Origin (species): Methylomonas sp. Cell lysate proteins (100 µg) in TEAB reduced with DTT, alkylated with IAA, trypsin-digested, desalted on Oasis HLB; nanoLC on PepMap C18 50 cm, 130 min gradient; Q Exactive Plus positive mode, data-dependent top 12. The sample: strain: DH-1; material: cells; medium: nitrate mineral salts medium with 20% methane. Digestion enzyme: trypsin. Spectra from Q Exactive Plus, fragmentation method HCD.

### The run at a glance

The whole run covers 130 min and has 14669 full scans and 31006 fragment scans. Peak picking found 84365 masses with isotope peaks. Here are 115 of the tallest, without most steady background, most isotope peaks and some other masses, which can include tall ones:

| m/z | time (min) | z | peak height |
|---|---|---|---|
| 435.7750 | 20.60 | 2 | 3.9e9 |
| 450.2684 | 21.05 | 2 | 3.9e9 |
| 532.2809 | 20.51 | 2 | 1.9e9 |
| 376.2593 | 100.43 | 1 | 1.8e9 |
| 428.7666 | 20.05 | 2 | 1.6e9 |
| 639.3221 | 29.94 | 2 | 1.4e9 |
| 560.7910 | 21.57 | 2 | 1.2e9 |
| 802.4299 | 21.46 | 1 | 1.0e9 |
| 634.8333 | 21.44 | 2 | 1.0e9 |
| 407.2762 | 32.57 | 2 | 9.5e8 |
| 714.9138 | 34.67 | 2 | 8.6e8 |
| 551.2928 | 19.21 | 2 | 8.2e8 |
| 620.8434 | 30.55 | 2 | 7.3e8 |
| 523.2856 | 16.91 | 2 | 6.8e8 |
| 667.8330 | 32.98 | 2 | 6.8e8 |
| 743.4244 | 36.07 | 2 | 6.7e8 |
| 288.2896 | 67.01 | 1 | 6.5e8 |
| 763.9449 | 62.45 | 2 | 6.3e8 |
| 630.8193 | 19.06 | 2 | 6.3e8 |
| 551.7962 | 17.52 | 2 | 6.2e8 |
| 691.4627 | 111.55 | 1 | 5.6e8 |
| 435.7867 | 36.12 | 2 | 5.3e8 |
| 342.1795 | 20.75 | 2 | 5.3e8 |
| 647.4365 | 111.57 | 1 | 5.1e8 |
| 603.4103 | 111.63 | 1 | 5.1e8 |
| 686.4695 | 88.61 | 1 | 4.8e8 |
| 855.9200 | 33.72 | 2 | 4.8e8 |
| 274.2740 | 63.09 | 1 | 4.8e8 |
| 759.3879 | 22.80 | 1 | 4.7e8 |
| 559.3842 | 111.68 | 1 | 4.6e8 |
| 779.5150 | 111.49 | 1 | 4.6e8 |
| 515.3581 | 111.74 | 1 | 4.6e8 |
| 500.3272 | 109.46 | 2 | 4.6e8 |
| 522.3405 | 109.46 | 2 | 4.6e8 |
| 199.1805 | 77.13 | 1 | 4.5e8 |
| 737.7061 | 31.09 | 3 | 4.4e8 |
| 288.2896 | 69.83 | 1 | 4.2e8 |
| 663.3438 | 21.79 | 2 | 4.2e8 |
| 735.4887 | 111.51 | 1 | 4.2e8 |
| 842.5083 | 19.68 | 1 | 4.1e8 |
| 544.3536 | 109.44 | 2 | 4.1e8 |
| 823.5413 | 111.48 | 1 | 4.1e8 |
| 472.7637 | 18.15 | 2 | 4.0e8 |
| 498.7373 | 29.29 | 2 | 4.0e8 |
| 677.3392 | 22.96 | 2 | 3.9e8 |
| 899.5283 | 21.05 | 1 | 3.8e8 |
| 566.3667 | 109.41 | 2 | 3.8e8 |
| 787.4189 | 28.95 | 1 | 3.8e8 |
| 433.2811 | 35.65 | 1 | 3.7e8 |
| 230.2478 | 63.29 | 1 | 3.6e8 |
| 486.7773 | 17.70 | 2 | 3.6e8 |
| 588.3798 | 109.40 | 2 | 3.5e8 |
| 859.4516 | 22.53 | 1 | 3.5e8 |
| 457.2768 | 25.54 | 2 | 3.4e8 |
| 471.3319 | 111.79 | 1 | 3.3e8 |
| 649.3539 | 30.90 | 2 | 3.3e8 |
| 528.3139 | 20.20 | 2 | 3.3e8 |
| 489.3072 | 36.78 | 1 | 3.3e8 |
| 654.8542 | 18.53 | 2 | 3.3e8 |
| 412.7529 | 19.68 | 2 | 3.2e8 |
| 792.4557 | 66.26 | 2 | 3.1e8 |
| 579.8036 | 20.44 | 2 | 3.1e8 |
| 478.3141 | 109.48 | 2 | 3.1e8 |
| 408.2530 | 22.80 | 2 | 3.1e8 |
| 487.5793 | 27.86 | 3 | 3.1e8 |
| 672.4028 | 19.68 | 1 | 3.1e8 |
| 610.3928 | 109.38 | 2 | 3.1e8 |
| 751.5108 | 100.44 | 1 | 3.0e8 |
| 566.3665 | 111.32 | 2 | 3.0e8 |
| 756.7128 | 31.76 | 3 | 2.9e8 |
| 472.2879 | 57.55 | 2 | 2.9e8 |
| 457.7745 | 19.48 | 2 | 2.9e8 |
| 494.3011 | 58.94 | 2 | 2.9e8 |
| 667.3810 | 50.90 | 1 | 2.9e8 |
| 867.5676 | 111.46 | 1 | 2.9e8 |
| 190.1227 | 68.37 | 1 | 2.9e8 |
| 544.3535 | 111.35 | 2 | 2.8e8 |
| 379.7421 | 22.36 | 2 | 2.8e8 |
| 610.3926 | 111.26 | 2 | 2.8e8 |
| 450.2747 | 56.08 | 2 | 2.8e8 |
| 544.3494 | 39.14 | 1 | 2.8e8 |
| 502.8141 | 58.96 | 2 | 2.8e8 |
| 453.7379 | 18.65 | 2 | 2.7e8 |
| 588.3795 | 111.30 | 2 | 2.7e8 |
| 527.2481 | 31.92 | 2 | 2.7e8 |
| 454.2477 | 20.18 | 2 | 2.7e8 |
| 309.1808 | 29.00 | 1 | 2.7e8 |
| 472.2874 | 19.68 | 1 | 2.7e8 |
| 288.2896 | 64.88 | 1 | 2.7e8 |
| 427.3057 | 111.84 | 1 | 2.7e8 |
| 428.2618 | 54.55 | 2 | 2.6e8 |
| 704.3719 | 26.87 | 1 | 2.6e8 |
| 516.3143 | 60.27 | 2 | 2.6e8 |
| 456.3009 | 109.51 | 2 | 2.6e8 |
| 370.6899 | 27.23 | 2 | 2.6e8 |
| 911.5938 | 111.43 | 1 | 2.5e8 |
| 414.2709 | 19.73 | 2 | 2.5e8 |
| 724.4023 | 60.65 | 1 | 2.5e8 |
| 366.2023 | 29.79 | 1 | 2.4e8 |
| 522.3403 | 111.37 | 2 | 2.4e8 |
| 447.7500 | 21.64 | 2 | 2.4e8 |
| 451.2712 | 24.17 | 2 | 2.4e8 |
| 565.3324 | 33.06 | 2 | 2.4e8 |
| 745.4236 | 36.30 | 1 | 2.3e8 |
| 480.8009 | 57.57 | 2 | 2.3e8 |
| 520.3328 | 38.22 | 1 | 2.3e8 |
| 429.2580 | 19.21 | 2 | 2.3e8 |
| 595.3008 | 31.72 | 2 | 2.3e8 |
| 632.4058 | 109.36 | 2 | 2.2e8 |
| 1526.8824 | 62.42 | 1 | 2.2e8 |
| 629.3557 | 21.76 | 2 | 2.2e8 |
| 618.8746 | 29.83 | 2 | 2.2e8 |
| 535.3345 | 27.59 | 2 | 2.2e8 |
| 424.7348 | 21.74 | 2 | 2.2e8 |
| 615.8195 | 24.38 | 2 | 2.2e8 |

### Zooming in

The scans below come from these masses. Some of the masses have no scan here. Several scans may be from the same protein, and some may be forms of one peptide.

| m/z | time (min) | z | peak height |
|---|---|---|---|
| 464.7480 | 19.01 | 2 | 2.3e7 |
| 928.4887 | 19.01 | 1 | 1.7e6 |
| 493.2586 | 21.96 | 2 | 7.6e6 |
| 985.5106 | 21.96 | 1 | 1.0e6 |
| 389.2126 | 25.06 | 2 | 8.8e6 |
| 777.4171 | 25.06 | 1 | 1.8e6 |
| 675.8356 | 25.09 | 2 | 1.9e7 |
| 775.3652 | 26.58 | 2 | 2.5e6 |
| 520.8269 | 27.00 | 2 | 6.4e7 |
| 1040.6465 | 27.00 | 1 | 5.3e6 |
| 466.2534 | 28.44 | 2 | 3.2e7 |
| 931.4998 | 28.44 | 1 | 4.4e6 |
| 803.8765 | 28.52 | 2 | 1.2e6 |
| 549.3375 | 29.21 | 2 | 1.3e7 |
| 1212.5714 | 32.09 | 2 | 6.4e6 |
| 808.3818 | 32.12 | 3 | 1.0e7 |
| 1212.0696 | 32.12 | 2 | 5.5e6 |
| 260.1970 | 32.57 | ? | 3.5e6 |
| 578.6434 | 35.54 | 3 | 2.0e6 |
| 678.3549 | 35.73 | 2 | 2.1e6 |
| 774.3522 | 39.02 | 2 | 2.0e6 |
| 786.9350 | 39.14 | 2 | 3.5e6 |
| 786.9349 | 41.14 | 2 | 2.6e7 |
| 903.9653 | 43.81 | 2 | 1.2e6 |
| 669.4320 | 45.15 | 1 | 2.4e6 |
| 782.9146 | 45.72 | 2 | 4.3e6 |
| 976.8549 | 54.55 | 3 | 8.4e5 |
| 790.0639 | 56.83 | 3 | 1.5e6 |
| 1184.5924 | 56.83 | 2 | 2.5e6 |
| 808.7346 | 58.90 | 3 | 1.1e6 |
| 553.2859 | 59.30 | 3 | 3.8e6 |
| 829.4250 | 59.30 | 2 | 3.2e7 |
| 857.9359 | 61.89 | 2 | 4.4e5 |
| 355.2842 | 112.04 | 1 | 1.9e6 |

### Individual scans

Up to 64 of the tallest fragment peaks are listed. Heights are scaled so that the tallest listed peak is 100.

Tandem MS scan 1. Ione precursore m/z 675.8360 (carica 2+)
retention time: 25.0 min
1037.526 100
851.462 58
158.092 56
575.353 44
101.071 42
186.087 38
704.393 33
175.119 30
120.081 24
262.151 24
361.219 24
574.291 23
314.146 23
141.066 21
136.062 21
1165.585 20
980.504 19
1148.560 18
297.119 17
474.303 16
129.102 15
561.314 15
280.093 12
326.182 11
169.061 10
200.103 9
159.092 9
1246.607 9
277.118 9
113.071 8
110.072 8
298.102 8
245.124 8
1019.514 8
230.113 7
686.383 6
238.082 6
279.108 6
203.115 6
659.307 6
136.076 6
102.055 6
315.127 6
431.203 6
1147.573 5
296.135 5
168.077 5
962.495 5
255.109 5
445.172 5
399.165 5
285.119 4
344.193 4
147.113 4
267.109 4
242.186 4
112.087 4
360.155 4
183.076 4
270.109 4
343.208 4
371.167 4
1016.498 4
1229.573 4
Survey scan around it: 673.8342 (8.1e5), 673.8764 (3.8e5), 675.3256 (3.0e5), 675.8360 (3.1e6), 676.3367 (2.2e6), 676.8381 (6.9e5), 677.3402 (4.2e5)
Identified fragments: imm(Q) 101.071, imm(E) 102.055, imm(R-NH3) 112.087, imm(F) 120.081, a_2 158.092, b_2-H2O 168.077, b_2-NH3 169.061, y_1 175.119, b_2 186.087, AQ internal 200.103, y_2-NH3 245.124, y_2 262.151, EF internal 277.118, b_3-H2O 296.135, b_3-NH3 297.119, b_3 314.146, y_3-H2O 343.208, y_3-NH3 344.193, y_3 361.219, b_4 371.167, y_4 474.303, y_10-H2O^2 574.291, y_5 575.353, y_6-H2O 686.383, y_6 704.393, y_7 851.462, y_8-H2O 962.495, y_8 980.504, y_9-H2O 1019.514, y_9 1037.526, y_10-H2O 1147.573, y_10-NH3 1148.560, y_10 1165.585
Best candidate: NAQGEFETIVSR
Assignment confidence: 0.99

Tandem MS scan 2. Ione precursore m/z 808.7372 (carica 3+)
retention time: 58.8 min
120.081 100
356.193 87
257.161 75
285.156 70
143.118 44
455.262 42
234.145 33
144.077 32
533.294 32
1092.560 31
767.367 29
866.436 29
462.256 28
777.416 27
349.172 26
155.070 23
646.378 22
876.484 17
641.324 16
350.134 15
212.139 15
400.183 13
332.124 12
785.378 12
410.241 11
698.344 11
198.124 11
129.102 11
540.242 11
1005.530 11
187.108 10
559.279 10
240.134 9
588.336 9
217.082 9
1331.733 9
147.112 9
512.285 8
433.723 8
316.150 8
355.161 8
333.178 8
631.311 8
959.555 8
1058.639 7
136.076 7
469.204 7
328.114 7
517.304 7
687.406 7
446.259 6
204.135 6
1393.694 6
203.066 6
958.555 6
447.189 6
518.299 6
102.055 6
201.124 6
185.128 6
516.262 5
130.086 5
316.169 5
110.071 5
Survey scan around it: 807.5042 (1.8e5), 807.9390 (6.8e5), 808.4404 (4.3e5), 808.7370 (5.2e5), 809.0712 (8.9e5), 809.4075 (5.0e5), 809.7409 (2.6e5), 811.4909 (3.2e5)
Identified fragments: imm(E) 102.055, imm(F) 120.081, y_1-H2O 129.102, y_1-NH3 130.086, a_1 143.118, y_1 147.112, LA internal 185.128, SV internal 187.108, SD internal 203.066, SE internal 217.082, y_2 234.145, a_2 257.161, b_2 285.156, VSE internal 316.150, MLA internal 316.169, FSD-H2O internal 332.124, y_3 349.172, FSD internal 350.134, b_3 356.193, SEVM internal 447.189, b_4 455.262, y_4 462.256, b_5 512.285, y_5-NH3 516.262, y_5 533.294, b_6 641.324, y_6 646.378, b_7 698.344, b_8-H2O 767.367, y_7 777.416, b_8 785.378, b_9-H2O 866.436, y_8 876.484, y_9 1005.530, y_10 1092.560, y_13 1393.694
Best candidate: [+57.0215]-INAVGEGSVFSDVSEVMLALDSK
Assignment confidence: 0.75

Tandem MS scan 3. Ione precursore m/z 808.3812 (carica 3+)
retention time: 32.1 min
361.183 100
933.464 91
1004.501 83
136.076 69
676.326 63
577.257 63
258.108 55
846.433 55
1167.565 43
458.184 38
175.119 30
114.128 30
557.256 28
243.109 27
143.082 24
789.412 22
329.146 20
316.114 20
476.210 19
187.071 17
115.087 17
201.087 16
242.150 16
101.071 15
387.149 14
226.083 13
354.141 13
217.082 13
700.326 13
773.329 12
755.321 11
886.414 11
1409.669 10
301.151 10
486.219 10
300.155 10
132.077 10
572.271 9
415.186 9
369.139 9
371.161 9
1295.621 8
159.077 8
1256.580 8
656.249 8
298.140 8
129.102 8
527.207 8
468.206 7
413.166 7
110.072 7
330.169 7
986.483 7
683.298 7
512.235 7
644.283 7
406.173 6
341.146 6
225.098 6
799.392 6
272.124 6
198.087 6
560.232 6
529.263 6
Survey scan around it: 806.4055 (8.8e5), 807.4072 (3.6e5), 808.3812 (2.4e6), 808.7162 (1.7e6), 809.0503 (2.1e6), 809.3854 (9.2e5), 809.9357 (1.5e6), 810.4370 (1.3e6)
Identified fragments: imm(Q) 101.071, a_2 115.087, imm(Y) 136.076, b_2 143.082, AS internal 159.077, y_1 175.119, AD internal 187.071, AE internal 201.087, SE internal 217.082, IQ internal 242.150, QN internal 243.109, b_3 258.108, AEV internal 300.155, a_4 301.151, DAE internal 316.114, b_4 329.146, SEI internal 330.169, y_3 361.183, ADAE internal 387.149, NQY internal 406.173, b_5 458.184, y_4 476.210, a_6 529.263, b_6 557.256, y_5-NH3 560.232, y_5 577.257, b_7 644.283, y_6 676.326, b_8-H2O 755.321, b_8 773.329, y_7 789.412, y_8 846.433, b_9 886.414, y_9 933.464, y_10-H2O 986.483, y_10 1004.501, y_11 1167.565, b_12 1256.580, y_12 1295.621, y_13 1409.669
Best candidate: AADAEVSEIQNQYASGLVTDGER
Assignment confidence: 0.99

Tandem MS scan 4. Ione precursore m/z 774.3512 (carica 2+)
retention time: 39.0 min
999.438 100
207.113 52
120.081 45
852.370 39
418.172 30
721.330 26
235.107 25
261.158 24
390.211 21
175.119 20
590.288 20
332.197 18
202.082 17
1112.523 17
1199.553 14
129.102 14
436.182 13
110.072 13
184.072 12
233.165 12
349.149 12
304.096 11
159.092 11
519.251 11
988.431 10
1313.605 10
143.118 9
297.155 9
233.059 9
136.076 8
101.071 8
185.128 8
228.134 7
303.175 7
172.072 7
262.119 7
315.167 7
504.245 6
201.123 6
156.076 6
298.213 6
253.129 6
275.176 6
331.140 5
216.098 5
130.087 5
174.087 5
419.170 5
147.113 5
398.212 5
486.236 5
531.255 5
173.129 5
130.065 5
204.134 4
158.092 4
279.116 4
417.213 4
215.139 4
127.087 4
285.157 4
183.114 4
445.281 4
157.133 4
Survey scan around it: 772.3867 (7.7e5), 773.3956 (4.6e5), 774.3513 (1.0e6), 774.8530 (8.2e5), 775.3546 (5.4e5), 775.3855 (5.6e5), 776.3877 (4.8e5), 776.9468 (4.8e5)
Identified fragments: imm(F) 120.081, y_1-NH3 158.092, SI-CO internal 173.129, NS-CO internal 174.087, y_1 175.119, SI-H2O internal 183.114, NS-H2O internal 184.072, SI internal 201.123, NS internal 202.082, a_2 207.113, SGA internal 216.098, IF-CO internal 233.165, b_2 235.107, IF internal 261.158, FN internal 262.119, FM internal 279.116, NSI-H2O internal 297.155, y_3 303.175, NSI internal 315.167, b_3-H2O 331.140, b_3 349.149, y_4 390.211, b_4-H2O 418.172, b_4 436.182, y_5 519.251, b_5-H2O 531.255, y_6 590.288, y_7 721.330, y_8 852.370, y_9 999.438, y_10 1112.523, y_11 1199.553, y_12 1313.605
Best candidate: SFNSIFMMAESGAR
Assignment confidence: 0.99

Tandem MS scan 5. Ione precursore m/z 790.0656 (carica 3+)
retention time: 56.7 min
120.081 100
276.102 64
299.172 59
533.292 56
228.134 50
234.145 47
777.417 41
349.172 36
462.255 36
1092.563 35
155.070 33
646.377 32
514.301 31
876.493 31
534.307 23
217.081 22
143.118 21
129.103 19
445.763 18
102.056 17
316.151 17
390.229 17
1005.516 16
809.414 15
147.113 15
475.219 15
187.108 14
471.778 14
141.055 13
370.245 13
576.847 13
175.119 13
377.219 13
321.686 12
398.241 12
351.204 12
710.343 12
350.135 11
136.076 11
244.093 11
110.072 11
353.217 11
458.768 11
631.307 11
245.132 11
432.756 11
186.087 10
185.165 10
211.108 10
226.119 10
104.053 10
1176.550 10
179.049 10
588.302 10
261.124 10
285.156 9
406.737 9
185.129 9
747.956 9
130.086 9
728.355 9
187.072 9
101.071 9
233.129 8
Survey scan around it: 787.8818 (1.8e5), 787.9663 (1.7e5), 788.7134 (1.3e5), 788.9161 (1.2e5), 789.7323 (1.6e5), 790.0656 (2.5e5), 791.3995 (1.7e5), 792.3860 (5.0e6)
Identified fragments: imm(E) 102.056, imm(M) 104.053, imm(F) 120.081, y_1-H2O 129.103, y_1-NH3 130.086, y_1 147.113, LA internal 185.129, NA internal 186.087, GE internal 187.072, SV internal 187.108, b_2-NH3 211.108, SE internal 217.081, b_2 228.134, y_2 234.145, GEG internal 244.093, ML internal 245.132, NAV internal 285.156, b_3 299.172, VSE internal 316.151, y_3 349.172, FSD internal 350.135, a_4 370.245, b_4 398.241, y_4 462.255, y_5 533.292, y_6 646.377, b_8-H2O 710.343, b_8 728.355, y_7 777.417, b_9-H2O 809.414, y_8 876.493, y_10 1092.563, b_12 1176.550
Best candidate: INAVGEGSVFSDVSEVMLALDSK at M+1
Assignment confidence: 0.99

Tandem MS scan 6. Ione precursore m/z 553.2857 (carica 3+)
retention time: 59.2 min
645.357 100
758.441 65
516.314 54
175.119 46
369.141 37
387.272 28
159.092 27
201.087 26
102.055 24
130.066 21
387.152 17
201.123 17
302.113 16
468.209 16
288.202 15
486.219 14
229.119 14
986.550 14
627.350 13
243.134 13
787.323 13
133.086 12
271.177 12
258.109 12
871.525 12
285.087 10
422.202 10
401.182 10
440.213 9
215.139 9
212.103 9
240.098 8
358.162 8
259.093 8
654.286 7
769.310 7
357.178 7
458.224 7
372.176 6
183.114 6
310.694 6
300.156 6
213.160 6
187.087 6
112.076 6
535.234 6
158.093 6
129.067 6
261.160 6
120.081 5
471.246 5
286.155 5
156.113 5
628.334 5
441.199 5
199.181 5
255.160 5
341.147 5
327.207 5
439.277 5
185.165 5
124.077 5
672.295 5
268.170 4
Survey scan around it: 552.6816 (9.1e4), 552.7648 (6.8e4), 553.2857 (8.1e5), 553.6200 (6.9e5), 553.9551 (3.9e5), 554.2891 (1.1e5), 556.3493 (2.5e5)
Identified fragments: a_1 102.055, GA internal 129.067, y_1-NH3 158.093, imm(W) 159.092, y_1 175.119, VI-CO internal 185.165, AE internal 201.087, EV-CO internal 201.123, VI internal 213.160, LE-CO internal 215.139, EV internal 229.119, b_3-H2O 240.098, LE internal 243.134, b_3 258.109, EE internal 259.093, y_2-NH3 271.177, VW internal 286.155, y_2 288.202, AEV internal 300.156, WD internal 302.113, GAEV internal 357.178, EEV internal 358.162, b_4-H2O 369.141, LEE internal 372.176, b_4 387.152, y_3 387.272, VWD internal 401.182, a_5 458.224, b_5-H2O 468.209, DILE internal 471.246, b_5 486.219, y_4 516.314, y_5-H2O 627.350, y_5-NH3 628.334, y_5 645.357, b_6-H2O 654.286, b_6 672.295, y_6 758.441, b_7-H2O 769.310, b_7 787.323, y_7 871.525, y_8 986.550
Best candidate: EGAEVWDILEEVIR
Assignment confidence: 0.99

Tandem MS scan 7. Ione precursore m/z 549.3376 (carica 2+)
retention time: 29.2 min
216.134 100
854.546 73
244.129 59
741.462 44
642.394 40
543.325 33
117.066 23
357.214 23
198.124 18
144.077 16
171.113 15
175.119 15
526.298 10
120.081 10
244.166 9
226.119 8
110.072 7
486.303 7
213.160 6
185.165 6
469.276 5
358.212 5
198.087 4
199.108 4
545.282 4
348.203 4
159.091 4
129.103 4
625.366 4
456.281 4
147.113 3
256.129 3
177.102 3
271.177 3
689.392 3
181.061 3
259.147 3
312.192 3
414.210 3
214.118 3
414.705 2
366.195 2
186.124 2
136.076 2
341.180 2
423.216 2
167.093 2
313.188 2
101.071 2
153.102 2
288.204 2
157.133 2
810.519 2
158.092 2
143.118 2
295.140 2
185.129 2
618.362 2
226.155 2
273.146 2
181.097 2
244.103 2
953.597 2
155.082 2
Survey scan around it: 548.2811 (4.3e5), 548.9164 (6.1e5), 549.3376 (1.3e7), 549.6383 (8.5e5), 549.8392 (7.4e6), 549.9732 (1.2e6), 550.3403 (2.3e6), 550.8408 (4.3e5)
Identified fragments: a_1 117.066, GP internal 155.082, y_1-NH3 158.092, PT-CO internal 171.113, y_1 175.119, PT-H2O internal 181.097, VI-CO internal 185.165, PT internal 199.108, VI internal 213.160, a_2 216.134, b_2-H2O 226.119, b_2 244.129, GPT internal 256.129, y_2-NH3 271.177, y_2 288.204, PTL internal 312.192, y_6-NH3^2 313.188, b_3 357.214, b_4 456.281, y_4-NH3 469.276, y_4 486.303, y_5-NH3 526.298, y_5 543.325, y_6-NH3 625.366, y_6 642.394, y_7 741.462, y_8 854.546
Best candidate: [+57.0215]-SVIVVGPTLR
Assignment confidence: 0.70

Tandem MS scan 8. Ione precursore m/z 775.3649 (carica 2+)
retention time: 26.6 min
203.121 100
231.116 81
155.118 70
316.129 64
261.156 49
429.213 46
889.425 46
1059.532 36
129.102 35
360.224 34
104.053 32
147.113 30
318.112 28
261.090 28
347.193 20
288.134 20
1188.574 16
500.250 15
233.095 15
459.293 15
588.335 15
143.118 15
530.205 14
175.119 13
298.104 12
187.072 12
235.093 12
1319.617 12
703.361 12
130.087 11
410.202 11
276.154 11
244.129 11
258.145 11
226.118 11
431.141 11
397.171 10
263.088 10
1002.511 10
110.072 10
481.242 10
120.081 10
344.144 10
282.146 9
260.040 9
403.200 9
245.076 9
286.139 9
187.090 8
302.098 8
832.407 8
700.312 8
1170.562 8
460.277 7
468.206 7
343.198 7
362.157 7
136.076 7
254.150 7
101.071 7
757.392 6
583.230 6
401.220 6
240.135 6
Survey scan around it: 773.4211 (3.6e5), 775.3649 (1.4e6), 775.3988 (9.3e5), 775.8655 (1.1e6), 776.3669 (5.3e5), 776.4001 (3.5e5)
Identified fragments: imm(M) 104.053, y_1-H2O 129.102, y_1-NH3 130.087, y_1 147.113, EG internal 187.072, a_2 203.121, b_2 231.116, ME-CO internal 233.095, MM-CO internal 235.093, y_2-NH3 244.129, ED internal 245.076, ME internal 261.090, y_2 261.156, MM internal 263.088, GED internal 302.098, MEG internal 318.112, y_3-NH3 343.198, b_3-H2O 344.144, y_3 360.224, b_3 362.157, GEDE internal 431.141, y_4 459.293, b_5-H2O 530.205, y_5 588.335, b_7-H2O 700.312, y_6 703.361, y_7 832.407, y_8 889.425, y_9 1002.511, y_10 1059.532, y_11-H2O 1170.562, y_11 1188.574, y_12 1319.617
Best candidate: VMMEGLGEDEVVNK
Assignment confidence: 0.99

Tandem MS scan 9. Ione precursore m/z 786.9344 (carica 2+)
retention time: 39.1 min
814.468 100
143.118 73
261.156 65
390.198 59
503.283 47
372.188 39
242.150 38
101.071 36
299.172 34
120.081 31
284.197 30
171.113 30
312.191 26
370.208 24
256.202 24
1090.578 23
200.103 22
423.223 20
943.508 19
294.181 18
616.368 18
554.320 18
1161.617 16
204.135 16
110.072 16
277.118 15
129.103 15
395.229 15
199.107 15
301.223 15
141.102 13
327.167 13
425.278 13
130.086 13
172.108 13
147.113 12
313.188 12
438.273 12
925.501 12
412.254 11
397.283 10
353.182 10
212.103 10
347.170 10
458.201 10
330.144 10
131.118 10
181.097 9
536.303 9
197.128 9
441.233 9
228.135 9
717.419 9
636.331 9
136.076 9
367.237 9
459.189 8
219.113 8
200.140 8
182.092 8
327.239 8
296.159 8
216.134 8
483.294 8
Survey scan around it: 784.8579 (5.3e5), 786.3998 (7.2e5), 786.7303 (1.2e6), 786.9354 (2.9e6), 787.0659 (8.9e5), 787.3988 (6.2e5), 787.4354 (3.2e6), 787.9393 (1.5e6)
Identified fragments: imm(Q) 101.071, imm(F) 120.081, y_1-H2O 129.103, y_1-NH3 130.086, a_2 143.118, y_1 147.113, b_2 171.113, QA-CO internal 172.108, PT-H2O internal 181.097, PT internal 199.107, QA internal 200.103, y_2 204.135, AF internal 219.113, IQ internal 242.150, a_3 256.202, FE internal 277.118, b_3 284.197, PTL-H2O internal 294.181, GIQ internal 299.172, PTL internal 312.191, IQA internal 313.188, QAF internal 347.170, GIQA internal 370.208, y_3-H2O 372.188, y_3 390.198, b_4-NH3 395.229, b_4 412.254, PTLI internal 425.278, EPTL internal 441.233, b_5 483.294, y_4 503.283, y_5 616.368, y_11-H2O^2 636.331, y_6 717.419, y_7 814.468, y_8-H2O 925.501, y_8 943.508, y_9 1090.578, y_10 1161.617
Best candidate: LGIQAFEPTLIE[+57.0215]GK
Assignment confidence: 0.70

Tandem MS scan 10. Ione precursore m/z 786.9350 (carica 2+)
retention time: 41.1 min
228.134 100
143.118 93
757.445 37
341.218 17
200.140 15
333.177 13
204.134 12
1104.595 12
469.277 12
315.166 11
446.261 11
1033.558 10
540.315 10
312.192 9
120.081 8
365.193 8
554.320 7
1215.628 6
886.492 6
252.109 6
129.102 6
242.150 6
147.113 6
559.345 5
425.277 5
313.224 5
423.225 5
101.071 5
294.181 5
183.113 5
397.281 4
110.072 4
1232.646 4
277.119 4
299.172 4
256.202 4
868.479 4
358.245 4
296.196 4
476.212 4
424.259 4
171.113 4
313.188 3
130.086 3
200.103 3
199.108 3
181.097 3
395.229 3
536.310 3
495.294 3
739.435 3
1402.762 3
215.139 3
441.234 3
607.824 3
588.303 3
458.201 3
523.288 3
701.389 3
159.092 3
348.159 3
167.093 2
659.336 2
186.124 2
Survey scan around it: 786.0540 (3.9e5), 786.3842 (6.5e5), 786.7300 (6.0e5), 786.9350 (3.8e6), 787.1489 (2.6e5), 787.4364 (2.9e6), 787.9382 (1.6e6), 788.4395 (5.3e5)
Identified fragments: imm(Q) 101.071, imm(F) 120.081, y_1-H2O 129.102, y_1-NH3 130.086, a_1 143.118, y_1 147.113, b_1 171.113, PT-H2O internal 181.097, y_2-H2O 186.124, PT internal 199.108, QA internal 200.103, a_2 200.140, y_2 204.134, TL internal 215.139, b_2 228.134, IQ internal 242.150, FE internal 277.119, PTL-H2O internal 294.181, GIQ internal 299.172, PTL internal 312.192, IQA internal 313.188, a_3 313.224, y_3-H2O 315.166, y_3 333.177, b_3 341.218, PTLI internal 425.277, EPTL internal 441.234, y_4 446.261, b_4 469.277, QAFE internal 476.212, b_5-NH3 523.288, b_5 540.315, PTLIE internal 554.320, y_5 559.345, y_11-H2O^2 607.824, y_7-H2O 739.435, y_7 757.445, y_8-H2O 868.479, y_8 886.492, y_9 1033.558, y_10 1104.595, y_11-NH3 1215.628, y_11 1232.646, y_13 1402.762
Best candidate: [+57.0215]-LGIQAFEPTLIEGK
Assignment confidence: 0.90

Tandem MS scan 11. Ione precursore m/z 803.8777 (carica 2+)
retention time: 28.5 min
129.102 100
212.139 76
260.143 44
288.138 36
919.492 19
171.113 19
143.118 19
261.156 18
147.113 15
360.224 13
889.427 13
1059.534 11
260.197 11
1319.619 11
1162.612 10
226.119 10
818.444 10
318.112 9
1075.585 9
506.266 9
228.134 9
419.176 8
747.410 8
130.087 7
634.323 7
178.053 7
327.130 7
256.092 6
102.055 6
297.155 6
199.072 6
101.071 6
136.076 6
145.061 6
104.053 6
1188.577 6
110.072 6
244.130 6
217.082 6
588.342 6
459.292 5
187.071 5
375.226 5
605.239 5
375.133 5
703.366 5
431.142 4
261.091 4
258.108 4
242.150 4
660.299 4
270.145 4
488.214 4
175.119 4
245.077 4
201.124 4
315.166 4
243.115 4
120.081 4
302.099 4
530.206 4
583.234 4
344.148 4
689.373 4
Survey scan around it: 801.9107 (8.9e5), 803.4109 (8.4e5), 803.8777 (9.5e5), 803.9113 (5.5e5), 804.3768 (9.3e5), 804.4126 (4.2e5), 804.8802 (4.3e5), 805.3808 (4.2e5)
Compared with scan 8, this peptide measures about 57.03 Da heavier. The peaks in common include that scan's y_3, y_4, y_5, y_6, y_8, y_10, y_11 and y_12. Moved by the same mass: that scan's b_2 to 288.138, b_3 to 419.176.
Identified fragments: imm(E) 102.055, imm(M) 104.053, a_1 129.102, y_1-NH3 130.087, GL-CO internal 143.118, y_1 147.113, GL internal 171.113, EG internal 187.071, ED-CO internal 217.082, GLG internal 228.134, y_2-NH3 244.130, ED internal 245.077, a_2 260.143, ME internal 261.091, y_2 261.156, b_2 288.138, GED internal 302.099, MEG internal 318.112, DEV internal 344.148, y_3 360.224, b_3 419.176, GEDE internal 431.142, y_4 459.292, b_4-H2O 530.206, y_5 588.342, b_5 605.239, y_6 703.366, y_8 889.427, y_10 1059.534, y_11 1188.577, y_12 1319.619
Best candidate: [+57.0215]-VMMEGLGEDEVVNK
Assignment confidence: 0.70

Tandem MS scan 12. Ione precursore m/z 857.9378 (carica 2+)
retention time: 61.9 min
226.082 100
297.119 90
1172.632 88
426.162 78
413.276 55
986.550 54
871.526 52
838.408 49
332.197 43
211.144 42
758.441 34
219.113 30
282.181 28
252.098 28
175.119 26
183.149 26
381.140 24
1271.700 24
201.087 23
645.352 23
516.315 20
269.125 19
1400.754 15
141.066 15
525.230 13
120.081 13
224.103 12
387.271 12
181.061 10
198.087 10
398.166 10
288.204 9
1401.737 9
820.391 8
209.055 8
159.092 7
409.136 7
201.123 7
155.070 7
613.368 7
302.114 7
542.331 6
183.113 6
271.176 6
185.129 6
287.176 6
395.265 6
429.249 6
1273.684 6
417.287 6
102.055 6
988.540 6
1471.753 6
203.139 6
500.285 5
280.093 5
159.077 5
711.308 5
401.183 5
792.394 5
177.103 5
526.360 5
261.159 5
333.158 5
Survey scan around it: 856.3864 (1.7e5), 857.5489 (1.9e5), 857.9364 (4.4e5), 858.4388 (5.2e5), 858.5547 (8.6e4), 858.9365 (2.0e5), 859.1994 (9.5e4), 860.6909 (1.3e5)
Identified fragments: imm(E) 102.055, a_1 159.077, imm(W) 159.092, y_1 175.119, AE internal 201.087, b_2-H2O 226.082, y_2-NH3 271.176, y_2 288.204, b_3-H2O 297.119, WD internal 302.114, y_3 387.271, VWD internal 401.183, b_4-H2O 426.162, y_4 516.315, b_5-H2O 525.230, y_5 645.352, b_6-H2O 711.308, y_6 758.441, y_7 871.526, y_8 986.550, y_9 1172.632, y_10 1271.700, y_11 1400.754
Best candidate: E[+57.0215]GAEVWDILEEVIR
Assignment confidence: 0.45

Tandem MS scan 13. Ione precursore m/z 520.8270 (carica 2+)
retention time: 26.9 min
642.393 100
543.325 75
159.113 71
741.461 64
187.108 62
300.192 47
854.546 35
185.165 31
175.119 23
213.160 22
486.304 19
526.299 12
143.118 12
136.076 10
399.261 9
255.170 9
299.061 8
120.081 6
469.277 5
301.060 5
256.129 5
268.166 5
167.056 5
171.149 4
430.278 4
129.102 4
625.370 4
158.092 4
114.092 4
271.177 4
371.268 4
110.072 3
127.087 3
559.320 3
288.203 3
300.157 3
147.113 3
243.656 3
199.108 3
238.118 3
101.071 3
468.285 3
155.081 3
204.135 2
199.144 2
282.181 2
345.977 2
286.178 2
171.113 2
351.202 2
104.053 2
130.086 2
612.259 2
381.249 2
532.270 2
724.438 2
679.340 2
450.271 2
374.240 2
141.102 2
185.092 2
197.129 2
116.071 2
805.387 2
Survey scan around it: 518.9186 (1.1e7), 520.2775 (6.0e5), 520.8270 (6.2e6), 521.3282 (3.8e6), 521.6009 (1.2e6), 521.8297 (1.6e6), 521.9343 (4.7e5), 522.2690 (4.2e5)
Identified fragments: GP-CO internal 127.087, GP internal 155.081, y_1-NH3 158.092, a_2 159.113, PT-CO internal 171.113, VV-CO internal 171.149, y_1 175.119, VI-CO internal 185.165, b_2 187.108, PT internal 199.108, VV internal 199.144, VI internal 213.160, GPT-H2O internal 238.118, GPT internal 256.129, y_2-NH3 271.177, b_3-H2O 282.181, y_2 288.203, b_3 300.192, a_4 371.268, b_4-H2O 381.249, b_4 399.261, y_4-NH3 469.277, y_4 486.304, y_5-NH3 526.299, y_5 543.325, y_6-NH3 625.370, y_6 642.393, y_7-NH3 724.438, y_7 741.461, y_8 854.546
Best candidate: SVIVVGPTLR
Assignment confidence: 0.99

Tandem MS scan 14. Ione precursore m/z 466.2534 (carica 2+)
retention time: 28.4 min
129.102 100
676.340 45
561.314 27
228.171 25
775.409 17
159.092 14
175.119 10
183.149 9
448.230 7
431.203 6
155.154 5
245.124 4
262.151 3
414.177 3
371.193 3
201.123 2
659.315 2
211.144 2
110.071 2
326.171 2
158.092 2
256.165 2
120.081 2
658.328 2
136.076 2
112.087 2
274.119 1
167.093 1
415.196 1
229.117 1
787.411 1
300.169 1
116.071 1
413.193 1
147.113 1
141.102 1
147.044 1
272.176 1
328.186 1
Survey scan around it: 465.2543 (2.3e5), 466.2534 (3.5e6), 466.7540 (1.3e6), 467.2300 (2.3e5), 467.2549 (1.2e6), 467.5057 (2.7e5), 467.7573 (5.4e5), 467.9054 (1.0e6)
Identified fragments: imm(R-NH3) 112.087, a_1 129.102, y_1-NH3 158.092, imm(W) 159.092, y_1 175.119, DI-CO internal 201.123, a_2 228.171, DI internal 229.117, y_2-NH3 245.124, b_2 256.165, y_2 262.151, IW-CO internal 272.176, WS internal 274.119, IW internal 300.169, VDI internal 328.186, b_3 371.193, DIW internal 415.196, y_3-NH3 431.203, y_3 448.230, y_4 561.314, y_5-H2O 658.328, y_5-NH3 659.315, y_5 676.340, y_6 775.409
Best candidate: [+57.0215]-VVDIWSR
Assignment confidence: 0.85

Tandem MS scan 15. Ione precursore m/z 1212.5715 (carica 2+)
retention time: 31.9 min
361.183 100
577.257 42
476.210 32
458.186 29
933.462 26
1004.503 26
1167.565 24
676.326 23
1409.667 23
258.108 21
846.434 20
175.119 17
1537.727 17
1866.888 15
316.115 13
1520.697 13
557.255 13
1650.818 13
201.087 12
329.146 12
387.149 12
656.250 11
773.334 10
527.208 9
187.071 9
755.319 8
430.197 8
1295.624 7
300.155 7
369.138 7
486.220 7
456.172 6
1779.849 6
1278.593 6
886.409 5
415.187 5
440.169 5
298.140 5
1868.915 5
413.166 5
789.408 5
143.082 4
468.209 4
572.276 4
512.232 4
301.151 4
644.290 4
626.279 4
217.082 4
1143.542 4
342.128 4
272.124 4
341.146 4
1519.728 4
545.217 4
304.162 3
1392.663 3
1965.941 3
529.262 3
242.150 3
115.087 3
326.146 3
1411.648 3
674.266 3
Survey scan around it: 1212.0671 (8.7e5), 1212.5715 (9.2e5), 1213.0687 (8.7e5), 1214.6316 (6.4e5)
Identified fragments: a_2 115.087, b_2 143.082, y_1 175.119, AD internal 187.071, AE internal 201.087, SE internal 217.082, IQ internal 242.150, b_3 258.108, AEV internal 300.155, a_4 301.151, y_2 304.162, DAE internal 316.115, b_4 329.146, y_3 361.183, ADAE internal 387.149, a_5 430.197, b_5 458.186, y_4 476.210, a_6 529.262, b_6 557.255, y_5 577.257, b_7-H2O 626.279, b_7 644.290, y_6 676.326, b_8-H2O 755.319, b_8 773.334, y_7 789.408, y_8 846.434, b_9 886.409, y_9 933.462, y_10 1004.503, y_11 1167.565, y_12-NH3 1278.593, y_12 1295.624, y_13 1409.667, y_14-NH3 1520.697, y_14 1537.727, y_15 1650.818, y_16 1779.849, y_17 1866.888, y_18 1965.941
Best candidate: AADAEVSEIQNQYASGLVTDGER at M+1
Assignment confidence: 0.99

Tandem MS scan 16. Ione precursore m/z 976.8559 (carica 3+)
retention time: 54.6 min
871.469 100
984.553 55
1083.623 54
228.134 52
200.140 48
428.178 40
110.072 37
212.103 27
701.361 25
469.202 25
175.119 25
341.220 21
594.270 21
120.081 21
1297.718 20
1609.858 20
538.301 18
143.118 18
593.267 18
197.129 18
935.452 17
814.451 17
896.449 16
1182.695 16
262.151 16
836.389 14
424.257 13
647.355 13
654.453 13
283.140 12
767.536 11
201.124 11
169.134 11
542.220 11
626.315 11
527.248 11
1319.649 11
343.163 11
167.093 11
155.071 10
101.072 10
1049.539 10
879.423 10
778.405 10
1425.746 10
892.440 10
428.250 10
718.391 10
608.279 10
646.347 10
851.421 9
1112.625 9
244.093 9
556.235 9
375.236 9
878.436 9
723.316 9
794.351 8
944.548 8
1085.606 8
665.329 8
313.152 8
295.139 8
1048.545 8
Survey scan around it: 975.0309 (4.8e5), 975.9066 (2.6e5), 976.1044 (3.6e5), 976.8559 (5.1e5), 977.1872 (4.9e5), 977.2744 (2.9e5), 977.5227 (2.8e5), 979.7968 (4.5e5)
Identified fragments: imm(Q) 101.072, PV-CO internal 169.134, y_1 175.119, PV internal 197.129, a_2 200.140, LS internal 201.124, NP internal 212.103, b_2 228.134, QD internal 244.093, y_2 262.151, PAN internal 283.140, PSQ-H2O internal 295.139, PSQ internal 313.152, b_3 341.220, QDV internal 343.163, y_3 375.236, PVIN internal 424.257, PSQD internal 428.178, b_4 428.250, PANGE internal 469.202, YYIS internal 527.248, y_4 538.301, PSQDVV internal 626.315, y_5 701.361, y_6 814.451, y_7 871.469, b_9-H2O 878.436, b_9-NH3 879.423, b_9 896.449, y_8 984.553, y_9 1083.623, y_10 1182.695, y_11 1297.718, y_14 1609.858
Best candidate: NILSPANGEPVINPSQDVVLGLYYISR
Assignment confidence: 0.99

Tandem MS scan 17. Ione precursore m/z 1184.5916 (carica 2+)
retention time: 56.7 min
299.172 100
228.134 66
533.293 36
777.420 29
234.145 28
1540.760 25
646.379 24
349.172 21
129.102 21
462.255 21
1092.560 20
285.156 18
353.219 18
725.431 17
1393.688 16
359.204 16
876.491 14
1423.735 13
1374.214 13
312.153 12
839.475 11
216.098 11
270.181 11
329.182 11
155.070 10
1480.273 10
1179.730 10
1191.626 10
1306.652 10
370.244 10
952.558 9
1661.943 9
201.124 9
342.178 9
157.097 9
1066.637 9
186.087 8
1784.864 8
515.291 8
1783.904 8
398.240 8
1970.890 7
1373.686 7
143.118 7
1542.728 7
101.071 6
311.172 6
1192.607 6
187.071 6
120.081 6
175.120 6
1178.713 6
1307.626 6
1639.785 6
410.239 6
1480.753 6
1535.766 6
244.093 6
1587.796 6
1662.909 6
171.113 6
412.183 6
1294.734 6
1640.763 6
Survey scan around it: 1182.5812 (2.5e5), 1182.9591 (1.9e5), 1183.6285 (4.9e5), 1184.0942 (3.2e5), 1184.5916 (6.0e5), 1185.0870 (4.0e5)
Identified fragments: imm(F) 120.081, y_1-H2O 129.102, AV-CO internal 143.118, VG internal 157.097, AV internal 171.113, NA internal 186.087, GE internal 187.071, b_2 228.134, y_2 234.145, GEG internal 244.093, NAV internal 285.156, b_3 299.172, NAVG internal 342.178, y_3 349.172, a_4 370.244, b_4 398.240, y_4 462.255, y_5 533.293, y_6 646.379, y_7 777.420, y_8 876.491, y_10 1092.560, y_11 1191.626, y_12 1306.652, y_13 1393.688, y_14 1540.760
Best candidate: INAVGEGSVFSDVSEVMLALDSK at M+1
Assignment confidence: 0.99

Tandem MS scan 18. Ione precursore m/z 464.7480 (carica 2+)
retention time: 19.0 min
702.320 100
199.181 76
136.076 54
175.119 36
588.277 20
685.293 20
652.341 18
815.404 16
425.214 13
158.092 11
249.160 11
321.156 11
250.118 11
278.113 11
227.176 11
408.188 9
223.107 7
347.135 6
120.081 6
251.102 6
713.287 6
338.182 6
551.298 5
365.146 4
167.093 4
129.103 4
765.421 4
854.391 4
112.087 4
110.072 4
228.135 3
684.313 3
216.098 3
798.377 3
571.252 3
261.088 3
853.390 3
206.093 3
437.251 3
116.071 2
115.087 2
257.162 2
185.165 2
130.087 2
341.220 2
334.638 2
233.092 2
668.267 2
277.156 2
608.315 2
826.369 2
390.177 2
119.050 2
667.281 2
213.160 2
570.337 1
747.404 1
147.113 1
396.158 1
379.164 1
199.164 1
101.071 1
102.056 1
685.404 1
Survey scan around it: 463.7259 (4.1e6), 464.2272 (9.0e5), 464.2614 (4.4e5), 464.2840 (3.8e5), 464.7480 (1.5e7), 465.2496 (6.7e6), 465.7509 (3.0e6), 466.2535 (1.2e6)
Identified fragments: imm(R-NH3) 112.087, imm(Y) 136.076, y_1-NH3 158.092, y_1 175.119, a_2 199.181, YS-CO internal 223.107, b_2 227.176, IN internal 228.135, YS-H2O internal 233.092, NY-CO internal 250.118, YS internal 251.102, NY internal 278.113, y_2-NH3 321.156, y_2 338.182, b_3 341.220, NYS-H2O internal 347.135, NYS internal 365.146, y_3-NH3 408.188, y_3 425.214, y_4-NH3 571.252, y_4 588.277, y_5-H2O 684.313, y_5-NH3 685.293, y_5 702.320, y_6-NH3 798.377, y_6 815.404
Best candidate: LINYSYR
Assignment confidence: 0.99

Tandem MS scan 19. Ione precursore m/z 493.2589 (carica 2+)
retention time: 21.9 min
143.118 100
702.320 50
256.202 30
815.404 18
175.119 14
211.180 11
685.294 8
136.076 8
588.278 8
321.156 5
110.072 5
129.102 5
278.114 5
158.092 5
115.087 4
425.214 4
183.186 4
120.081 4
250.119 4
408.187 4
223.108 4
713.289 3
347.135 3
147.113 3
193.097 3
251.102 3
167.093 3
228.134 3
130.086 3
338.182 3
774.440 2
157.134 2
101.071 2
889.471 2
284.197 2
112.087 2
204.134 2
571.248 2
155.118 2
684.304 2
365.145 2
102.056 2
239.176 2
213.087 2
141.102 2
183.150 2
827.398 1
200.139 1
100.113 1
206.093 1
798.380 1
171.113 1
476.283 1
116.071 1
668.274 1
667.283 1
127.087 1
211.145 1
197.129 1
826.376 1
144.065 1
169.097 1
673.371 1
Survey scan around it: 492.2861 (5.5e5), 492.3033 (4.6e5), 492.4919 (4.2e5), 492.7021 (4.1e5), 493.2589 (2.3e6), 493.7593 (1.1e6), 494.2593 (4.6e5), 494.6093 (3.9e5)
Relative to scan 18, the neutral mass is about 57.02 Da heavier. Recurring here: scan 18's y_1, y_2, y_3, y_4, y_5 and y_6. Shifted by that mass: that scan's b_2 to 284.197.
Identified fragments: imm(R-NH3) 112.087, imm(Y) 136.076, a_1 143.118, y_1-NH3 158.092, b_1 171.113, y_1 175.119, IN-CO internal 200.139, YS-CO internal 223.108, IN internal 228.134, NY-CO internal 250.119, YS internal 251.102, a_2 256.202, NY internal 278.114, b_2 284.197, y_2-NH3 321.156, y_2 338.182, NYS-H2O internal 347.135, NYS internal 365.145, y_3-NH3 408.187, y_3 425.214, y_4-NH3 571.248, y_4 588.278, y_5-H2O 684.304, y_5-NH3 685.294, y_5 702.320, y_6-NH3 798.380, y_6 815.404
Best candidate: [+57.0215]-LINYSYR
Assignment confidence: 0.85

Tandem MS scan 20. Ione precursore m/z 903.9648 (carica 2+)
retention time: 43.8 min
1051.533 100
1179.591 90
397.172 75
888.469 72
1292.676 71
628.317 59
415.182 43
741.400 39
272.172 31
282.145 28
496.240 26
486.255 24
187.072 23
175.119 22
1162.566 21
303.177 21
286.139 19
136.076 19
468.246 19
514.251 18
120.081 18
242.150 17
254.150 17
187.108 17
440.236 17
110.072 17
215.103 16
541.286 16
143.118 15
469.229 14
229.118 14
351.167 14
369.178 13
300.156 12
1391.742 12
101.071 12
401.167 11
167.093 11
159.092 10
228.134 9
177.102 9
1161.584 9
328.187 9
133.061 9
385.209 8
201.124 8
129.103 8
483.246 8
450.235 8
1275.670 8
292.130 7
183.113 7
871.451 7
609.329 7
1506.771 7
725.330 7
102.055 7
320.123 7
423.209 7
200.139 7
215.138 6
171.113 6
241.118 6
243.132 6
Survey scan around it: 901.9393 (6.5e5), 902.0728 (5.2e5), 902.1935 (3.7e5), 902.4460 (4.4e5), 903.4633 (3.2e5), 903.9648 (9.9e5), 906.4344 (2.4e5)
Identified fragments: imm(Q) 101.071, a_1 102.055, imm(H) 110.072, imm(F) 120.081, imm(Y) 136.076, GL-CO internal 143.118, GL internal 171.113, y_1 175.119, IS-H2O internal 183.113, b_2 187.072, DV-CO internal 187.108, IS internal 201.124, DV internal 215.103, LD internal 229.118, LQ internal 242.150, b_3-H2O 282.145, GLD internal 286.139, QY internal 292.130, b_3 300.156, y_3 303.177, LDV internal 328.187, GLDV internal 385.209, b_4-H2O 397.172, b_4 415.182, y_4-NH3 423.209, y_4 440.236, a_5 486.255, b_5-H2O 496.240, b_5 514.251, y_5 541.286, b_6-H2O 609.329, y_6 628.317, y_7 741.400, y_8-NH3 871.451, y_8 888.469, y_9 1051.533, b_10-NH3 1161.584, y_10-NH3 1162.566, y_10 1179.591, y_11 1292.676, y_12 1391.742, y_13 1506.771
Best candidate: EGLDVLQYFISTHGAR at M+1
Assignment confidence: 0.99

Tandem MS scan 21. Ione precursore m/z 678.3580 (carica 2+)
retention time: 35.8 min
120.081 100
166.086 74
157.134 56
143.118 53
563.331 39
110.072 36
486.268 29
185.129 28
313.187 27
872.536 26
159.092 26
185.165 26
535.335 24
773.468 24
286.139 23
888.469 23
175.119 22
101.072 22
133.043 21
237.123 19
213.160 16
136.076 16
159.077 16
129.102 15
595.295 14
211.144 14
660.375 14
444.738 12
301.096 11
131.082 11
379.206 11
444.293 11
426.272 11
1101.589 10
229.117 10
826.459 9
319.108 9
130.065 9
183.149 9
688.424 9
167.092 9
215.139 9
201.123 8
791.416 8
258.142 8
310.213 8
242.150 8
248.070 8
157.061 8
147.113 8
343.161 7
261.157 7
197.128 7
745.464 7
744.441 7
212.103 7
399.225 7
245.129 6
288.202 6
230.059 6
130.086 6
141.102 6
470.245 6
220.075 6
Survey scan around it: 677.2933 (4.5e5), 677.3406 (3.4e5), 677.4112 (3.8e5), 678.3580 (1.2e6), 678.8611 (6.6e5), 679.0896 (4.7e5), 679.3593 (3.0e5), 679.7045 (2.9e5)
Identified fragments: imm(Q) 101.072, imm(H) 110.072, imm(F) 120.081, SA-CO internal 131.082, imm(C(cam)) 133.043, a_2 157.134, SA internal 159.077, y_1 166.086, PL-CO internal 183.149, b_2 185.129, LV-CO internal 185.165, PL internal 211.144, LV internal 213.160, C[+57.0215]S-CO internal 220.075, C[+57.0215]S-H2O internal 230.059, y_2 237.123, IQ internal 242.150, C[+57.0215]S internal 248.070, C[+57.0215]SA-H2O internal 301.096, PLV internal 310.213, b_3 313.187, C[+57.0215]SA internal 319.108, b_4 426.272, PLVC[+57.0215] internal 470.245, a_5 535.335, b_5 563.331, b_7 773.468, b_8 872.536, b_10-H2O 1101.589
Best candidate: AIQLHPLVC[+57.0215]SAF
Assignment confidence: 0.99

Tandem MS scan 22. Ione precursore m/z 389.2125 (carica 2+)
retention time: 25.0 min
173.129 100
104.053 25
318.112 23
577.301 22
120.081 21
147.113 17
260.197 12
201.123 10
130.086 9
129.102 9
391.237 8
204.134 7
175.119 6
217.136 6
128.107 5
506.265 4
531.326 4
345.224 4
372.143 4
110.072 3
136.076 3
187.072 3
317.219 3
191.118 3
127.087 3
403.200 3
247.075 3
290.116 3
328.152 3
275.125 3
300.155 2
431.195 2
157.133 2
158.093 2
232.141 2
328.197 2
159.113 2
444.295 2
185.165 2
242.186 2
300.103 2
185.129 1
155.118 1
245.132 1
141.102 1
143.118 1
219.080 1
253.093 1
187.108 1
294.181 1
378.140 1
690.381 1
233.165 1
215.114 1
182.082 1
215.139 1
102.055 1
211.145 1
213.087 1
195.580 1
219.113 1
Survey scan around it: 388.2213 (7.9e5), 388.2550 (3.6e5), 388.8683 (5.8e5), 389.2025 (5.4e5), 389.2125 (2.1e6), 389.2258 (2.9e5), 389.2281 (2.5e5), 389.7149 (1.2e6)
Identified fragments: imm(M) 104.053, y_1-H2O 129.102, y_1-NH3 130.086, y_1 147.113, LA-CO internal 157.133, a_2 173.129, LA internal 185.129, AD internal 187.072, b_2 201.123, MI-CO internal 217.136, DM-CO internal 219.080, y_2-H2O 242.186, MI internal 245.132, DM internal 247.075, y_2 260.197, LAD internal 300.155, ADM internal 318.112, y_3 391.237, LADM internal 431.195, y_4 506.265, y_5 577.301, y_6 690.381
Best candidate: SLADMIK
Assignment confidence: 0.99

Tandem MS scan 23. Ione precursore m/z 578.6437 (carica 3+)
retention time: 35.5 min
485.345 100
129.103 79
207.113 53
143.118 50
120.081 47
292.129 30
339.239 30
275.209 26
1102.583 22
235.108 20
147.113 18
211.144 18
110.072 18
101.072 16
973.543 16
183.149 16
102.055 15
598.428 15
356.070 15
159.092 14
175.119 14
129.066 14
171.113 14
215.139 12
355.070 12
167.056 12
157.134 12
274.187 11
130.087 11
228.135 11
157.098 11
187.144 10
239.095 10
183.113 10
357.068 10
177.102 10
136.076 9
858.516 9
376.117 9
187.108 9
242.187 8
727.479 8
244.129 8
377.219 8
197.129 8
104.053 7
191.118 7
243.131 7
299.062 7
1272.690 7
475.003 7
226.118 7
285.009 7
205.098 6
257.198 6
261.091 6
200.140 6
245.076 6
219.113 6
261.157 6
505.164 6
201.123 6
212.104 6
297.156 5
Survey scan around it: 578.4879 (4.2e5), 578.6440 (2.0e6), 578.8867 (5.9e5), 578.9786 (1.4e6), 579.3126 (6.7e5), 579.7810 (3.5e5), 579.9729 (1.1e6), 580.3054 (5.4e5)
Identified fragments: a_2 101.072, imm(E) 102.055, imm(M) 104.053, imm(F) 120.081, b_2 129.066, y_1-H2O 129.103, y_1-NH3 130.087, y_1 147.113, a_3 200.140, GVS-H2O internal 226.118, b_3 228.135, GVS internal 244.129, y_2-H2O 257.198, y_2 275.209, SFG internal 292.129, b_4-H2O 297.156, PLK internal 339.239, EDM internal 376.117, y_4 485.345, EDME internal 505.164, y_5 598.428, y_6 727.479, y_7 858.516, y_8 973.543, y_9 1102.583, y_11 1272.690
Best candidate: AGVSFGIEDMEIPLKK
Assignment confidence: 0.99

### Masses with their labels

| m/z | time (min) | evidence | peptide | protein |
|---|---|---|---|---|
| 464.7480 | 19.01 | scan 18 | LINYSYR | rpoC |
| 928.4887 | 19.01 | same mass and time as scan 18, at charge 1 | LINYSYR | rpoC |
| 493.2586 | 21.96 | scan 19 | [+57.0215]-LINYSYR | rpoC |
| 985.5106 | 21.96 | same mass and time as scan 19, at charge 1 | [+57.0215]-LINYSYR | rpoC |
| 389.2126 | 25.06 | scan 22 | SLADMIK | rpoC |
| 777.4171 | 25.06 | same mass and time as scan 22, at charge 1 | SLADMIK | rpoC |
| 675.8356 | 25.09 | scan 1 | NAQGEFETIVSR | rpoC |
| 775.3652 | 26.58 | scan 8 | VMMEGLGEDEVVNK | rpoC |
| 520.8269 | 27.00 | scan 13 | SVIVVGPTLR | rpoC |
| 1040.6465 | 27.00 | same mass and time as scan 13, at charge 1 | SVIVVGPTLR | rpoC |
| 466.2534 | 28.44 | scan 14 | [+57.0215]-VVDIWSR | rpoC |
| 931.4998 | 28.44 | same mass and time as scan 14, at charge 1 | [+57.0215]-VVDIWSR | rpoC |
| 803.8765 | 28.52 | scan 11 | [+57.0215]-VMMEGLGEDEVVNK (uncertain) | rpoC, if the peptide is right |
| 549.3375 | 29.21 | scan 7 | [+57.0215]-SVIVVGPTLR (uncertain) | rpoC, if the peptide is right |
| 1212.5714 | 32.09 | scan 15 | AADAEVSEIQNQYASGLVTDGER at M+1 | rpoC |
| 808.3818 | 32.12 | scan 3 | AADAEVSEIQNQYASGLVTDGER | rpoC |
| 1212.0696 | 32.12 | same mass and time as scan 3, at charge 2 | AADAEVSEIQNQYASGLVTDGER | rpoC |
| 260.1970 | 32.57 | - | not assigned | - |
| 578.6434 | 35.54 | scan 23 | AGVSFGIEDMEIPLKK | rpoC |
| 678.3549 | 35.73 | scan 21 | AIQLHPLVC[+57.0215]SAF | rpoC |
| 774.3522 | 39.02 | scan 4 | SFNSIFMMAESGAR | rpoC |
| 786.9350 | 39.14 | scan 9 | LGIQAFEPTLIE[+57.0215]GK (uncertain) | rpoC, if the peptide is right |
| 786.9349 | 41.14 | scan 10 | [+57.0215]-LGIQAFEPTLIEGK | rpoC |
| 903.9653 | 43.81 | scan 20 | EGLDVLQYFISTHGAR at M+1 | rpoC |
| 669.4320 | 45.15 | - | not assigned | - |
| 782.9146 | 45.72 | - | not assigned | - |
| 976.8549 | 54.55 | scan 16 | NILSPANGEPVINPSQDVVLGLYYISR | rpoC |
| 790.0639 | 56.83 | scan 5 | INAVGEGSVFSDVSEVMLALDSK at M+1 | rpoC |
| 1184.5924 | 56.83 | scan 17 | INAVGEGSVFSDVSEVMLALDSK at M+1 | rpoC |
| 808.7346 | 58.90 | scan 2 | [+57.0215]-INAVGEGSVFSDVSEVMLALDSK (uncertain) | rpoC, if the peptide is right |
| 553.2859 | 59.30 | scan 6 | EGAEVWDILEEVIR | rpoC |
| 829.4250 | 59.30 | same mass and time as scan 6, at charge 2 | EGAEVWDILEEVIR | rpoC |
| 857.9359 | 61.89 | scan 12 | E[+57.0215]GAEVWDILEEVIR (only a guess) | rpoC, if the peptide is right |
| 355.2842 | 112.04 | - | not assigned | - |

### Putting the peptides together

- Scans 1, 3, 4, 5, 6, 8, 10, 13, 14, 15, 16, 17, 18, 19, 20, 21, 22 and 23: 15 peptides of DNA-directed RNA polymerase subunit beta' (rpoC, A0AA91DHX9, Methylomonas koyamae). These scans cover residues 322-328, 349-358, 400-413, 428-453, 485-511, 514-536, 554-565, 600-606, 631-646, 652-674, 678-684, 692-705, 714-727 and 761-776 of its 1399 residues. Scans 2, 7, 9, 11 and 12 may belong here too.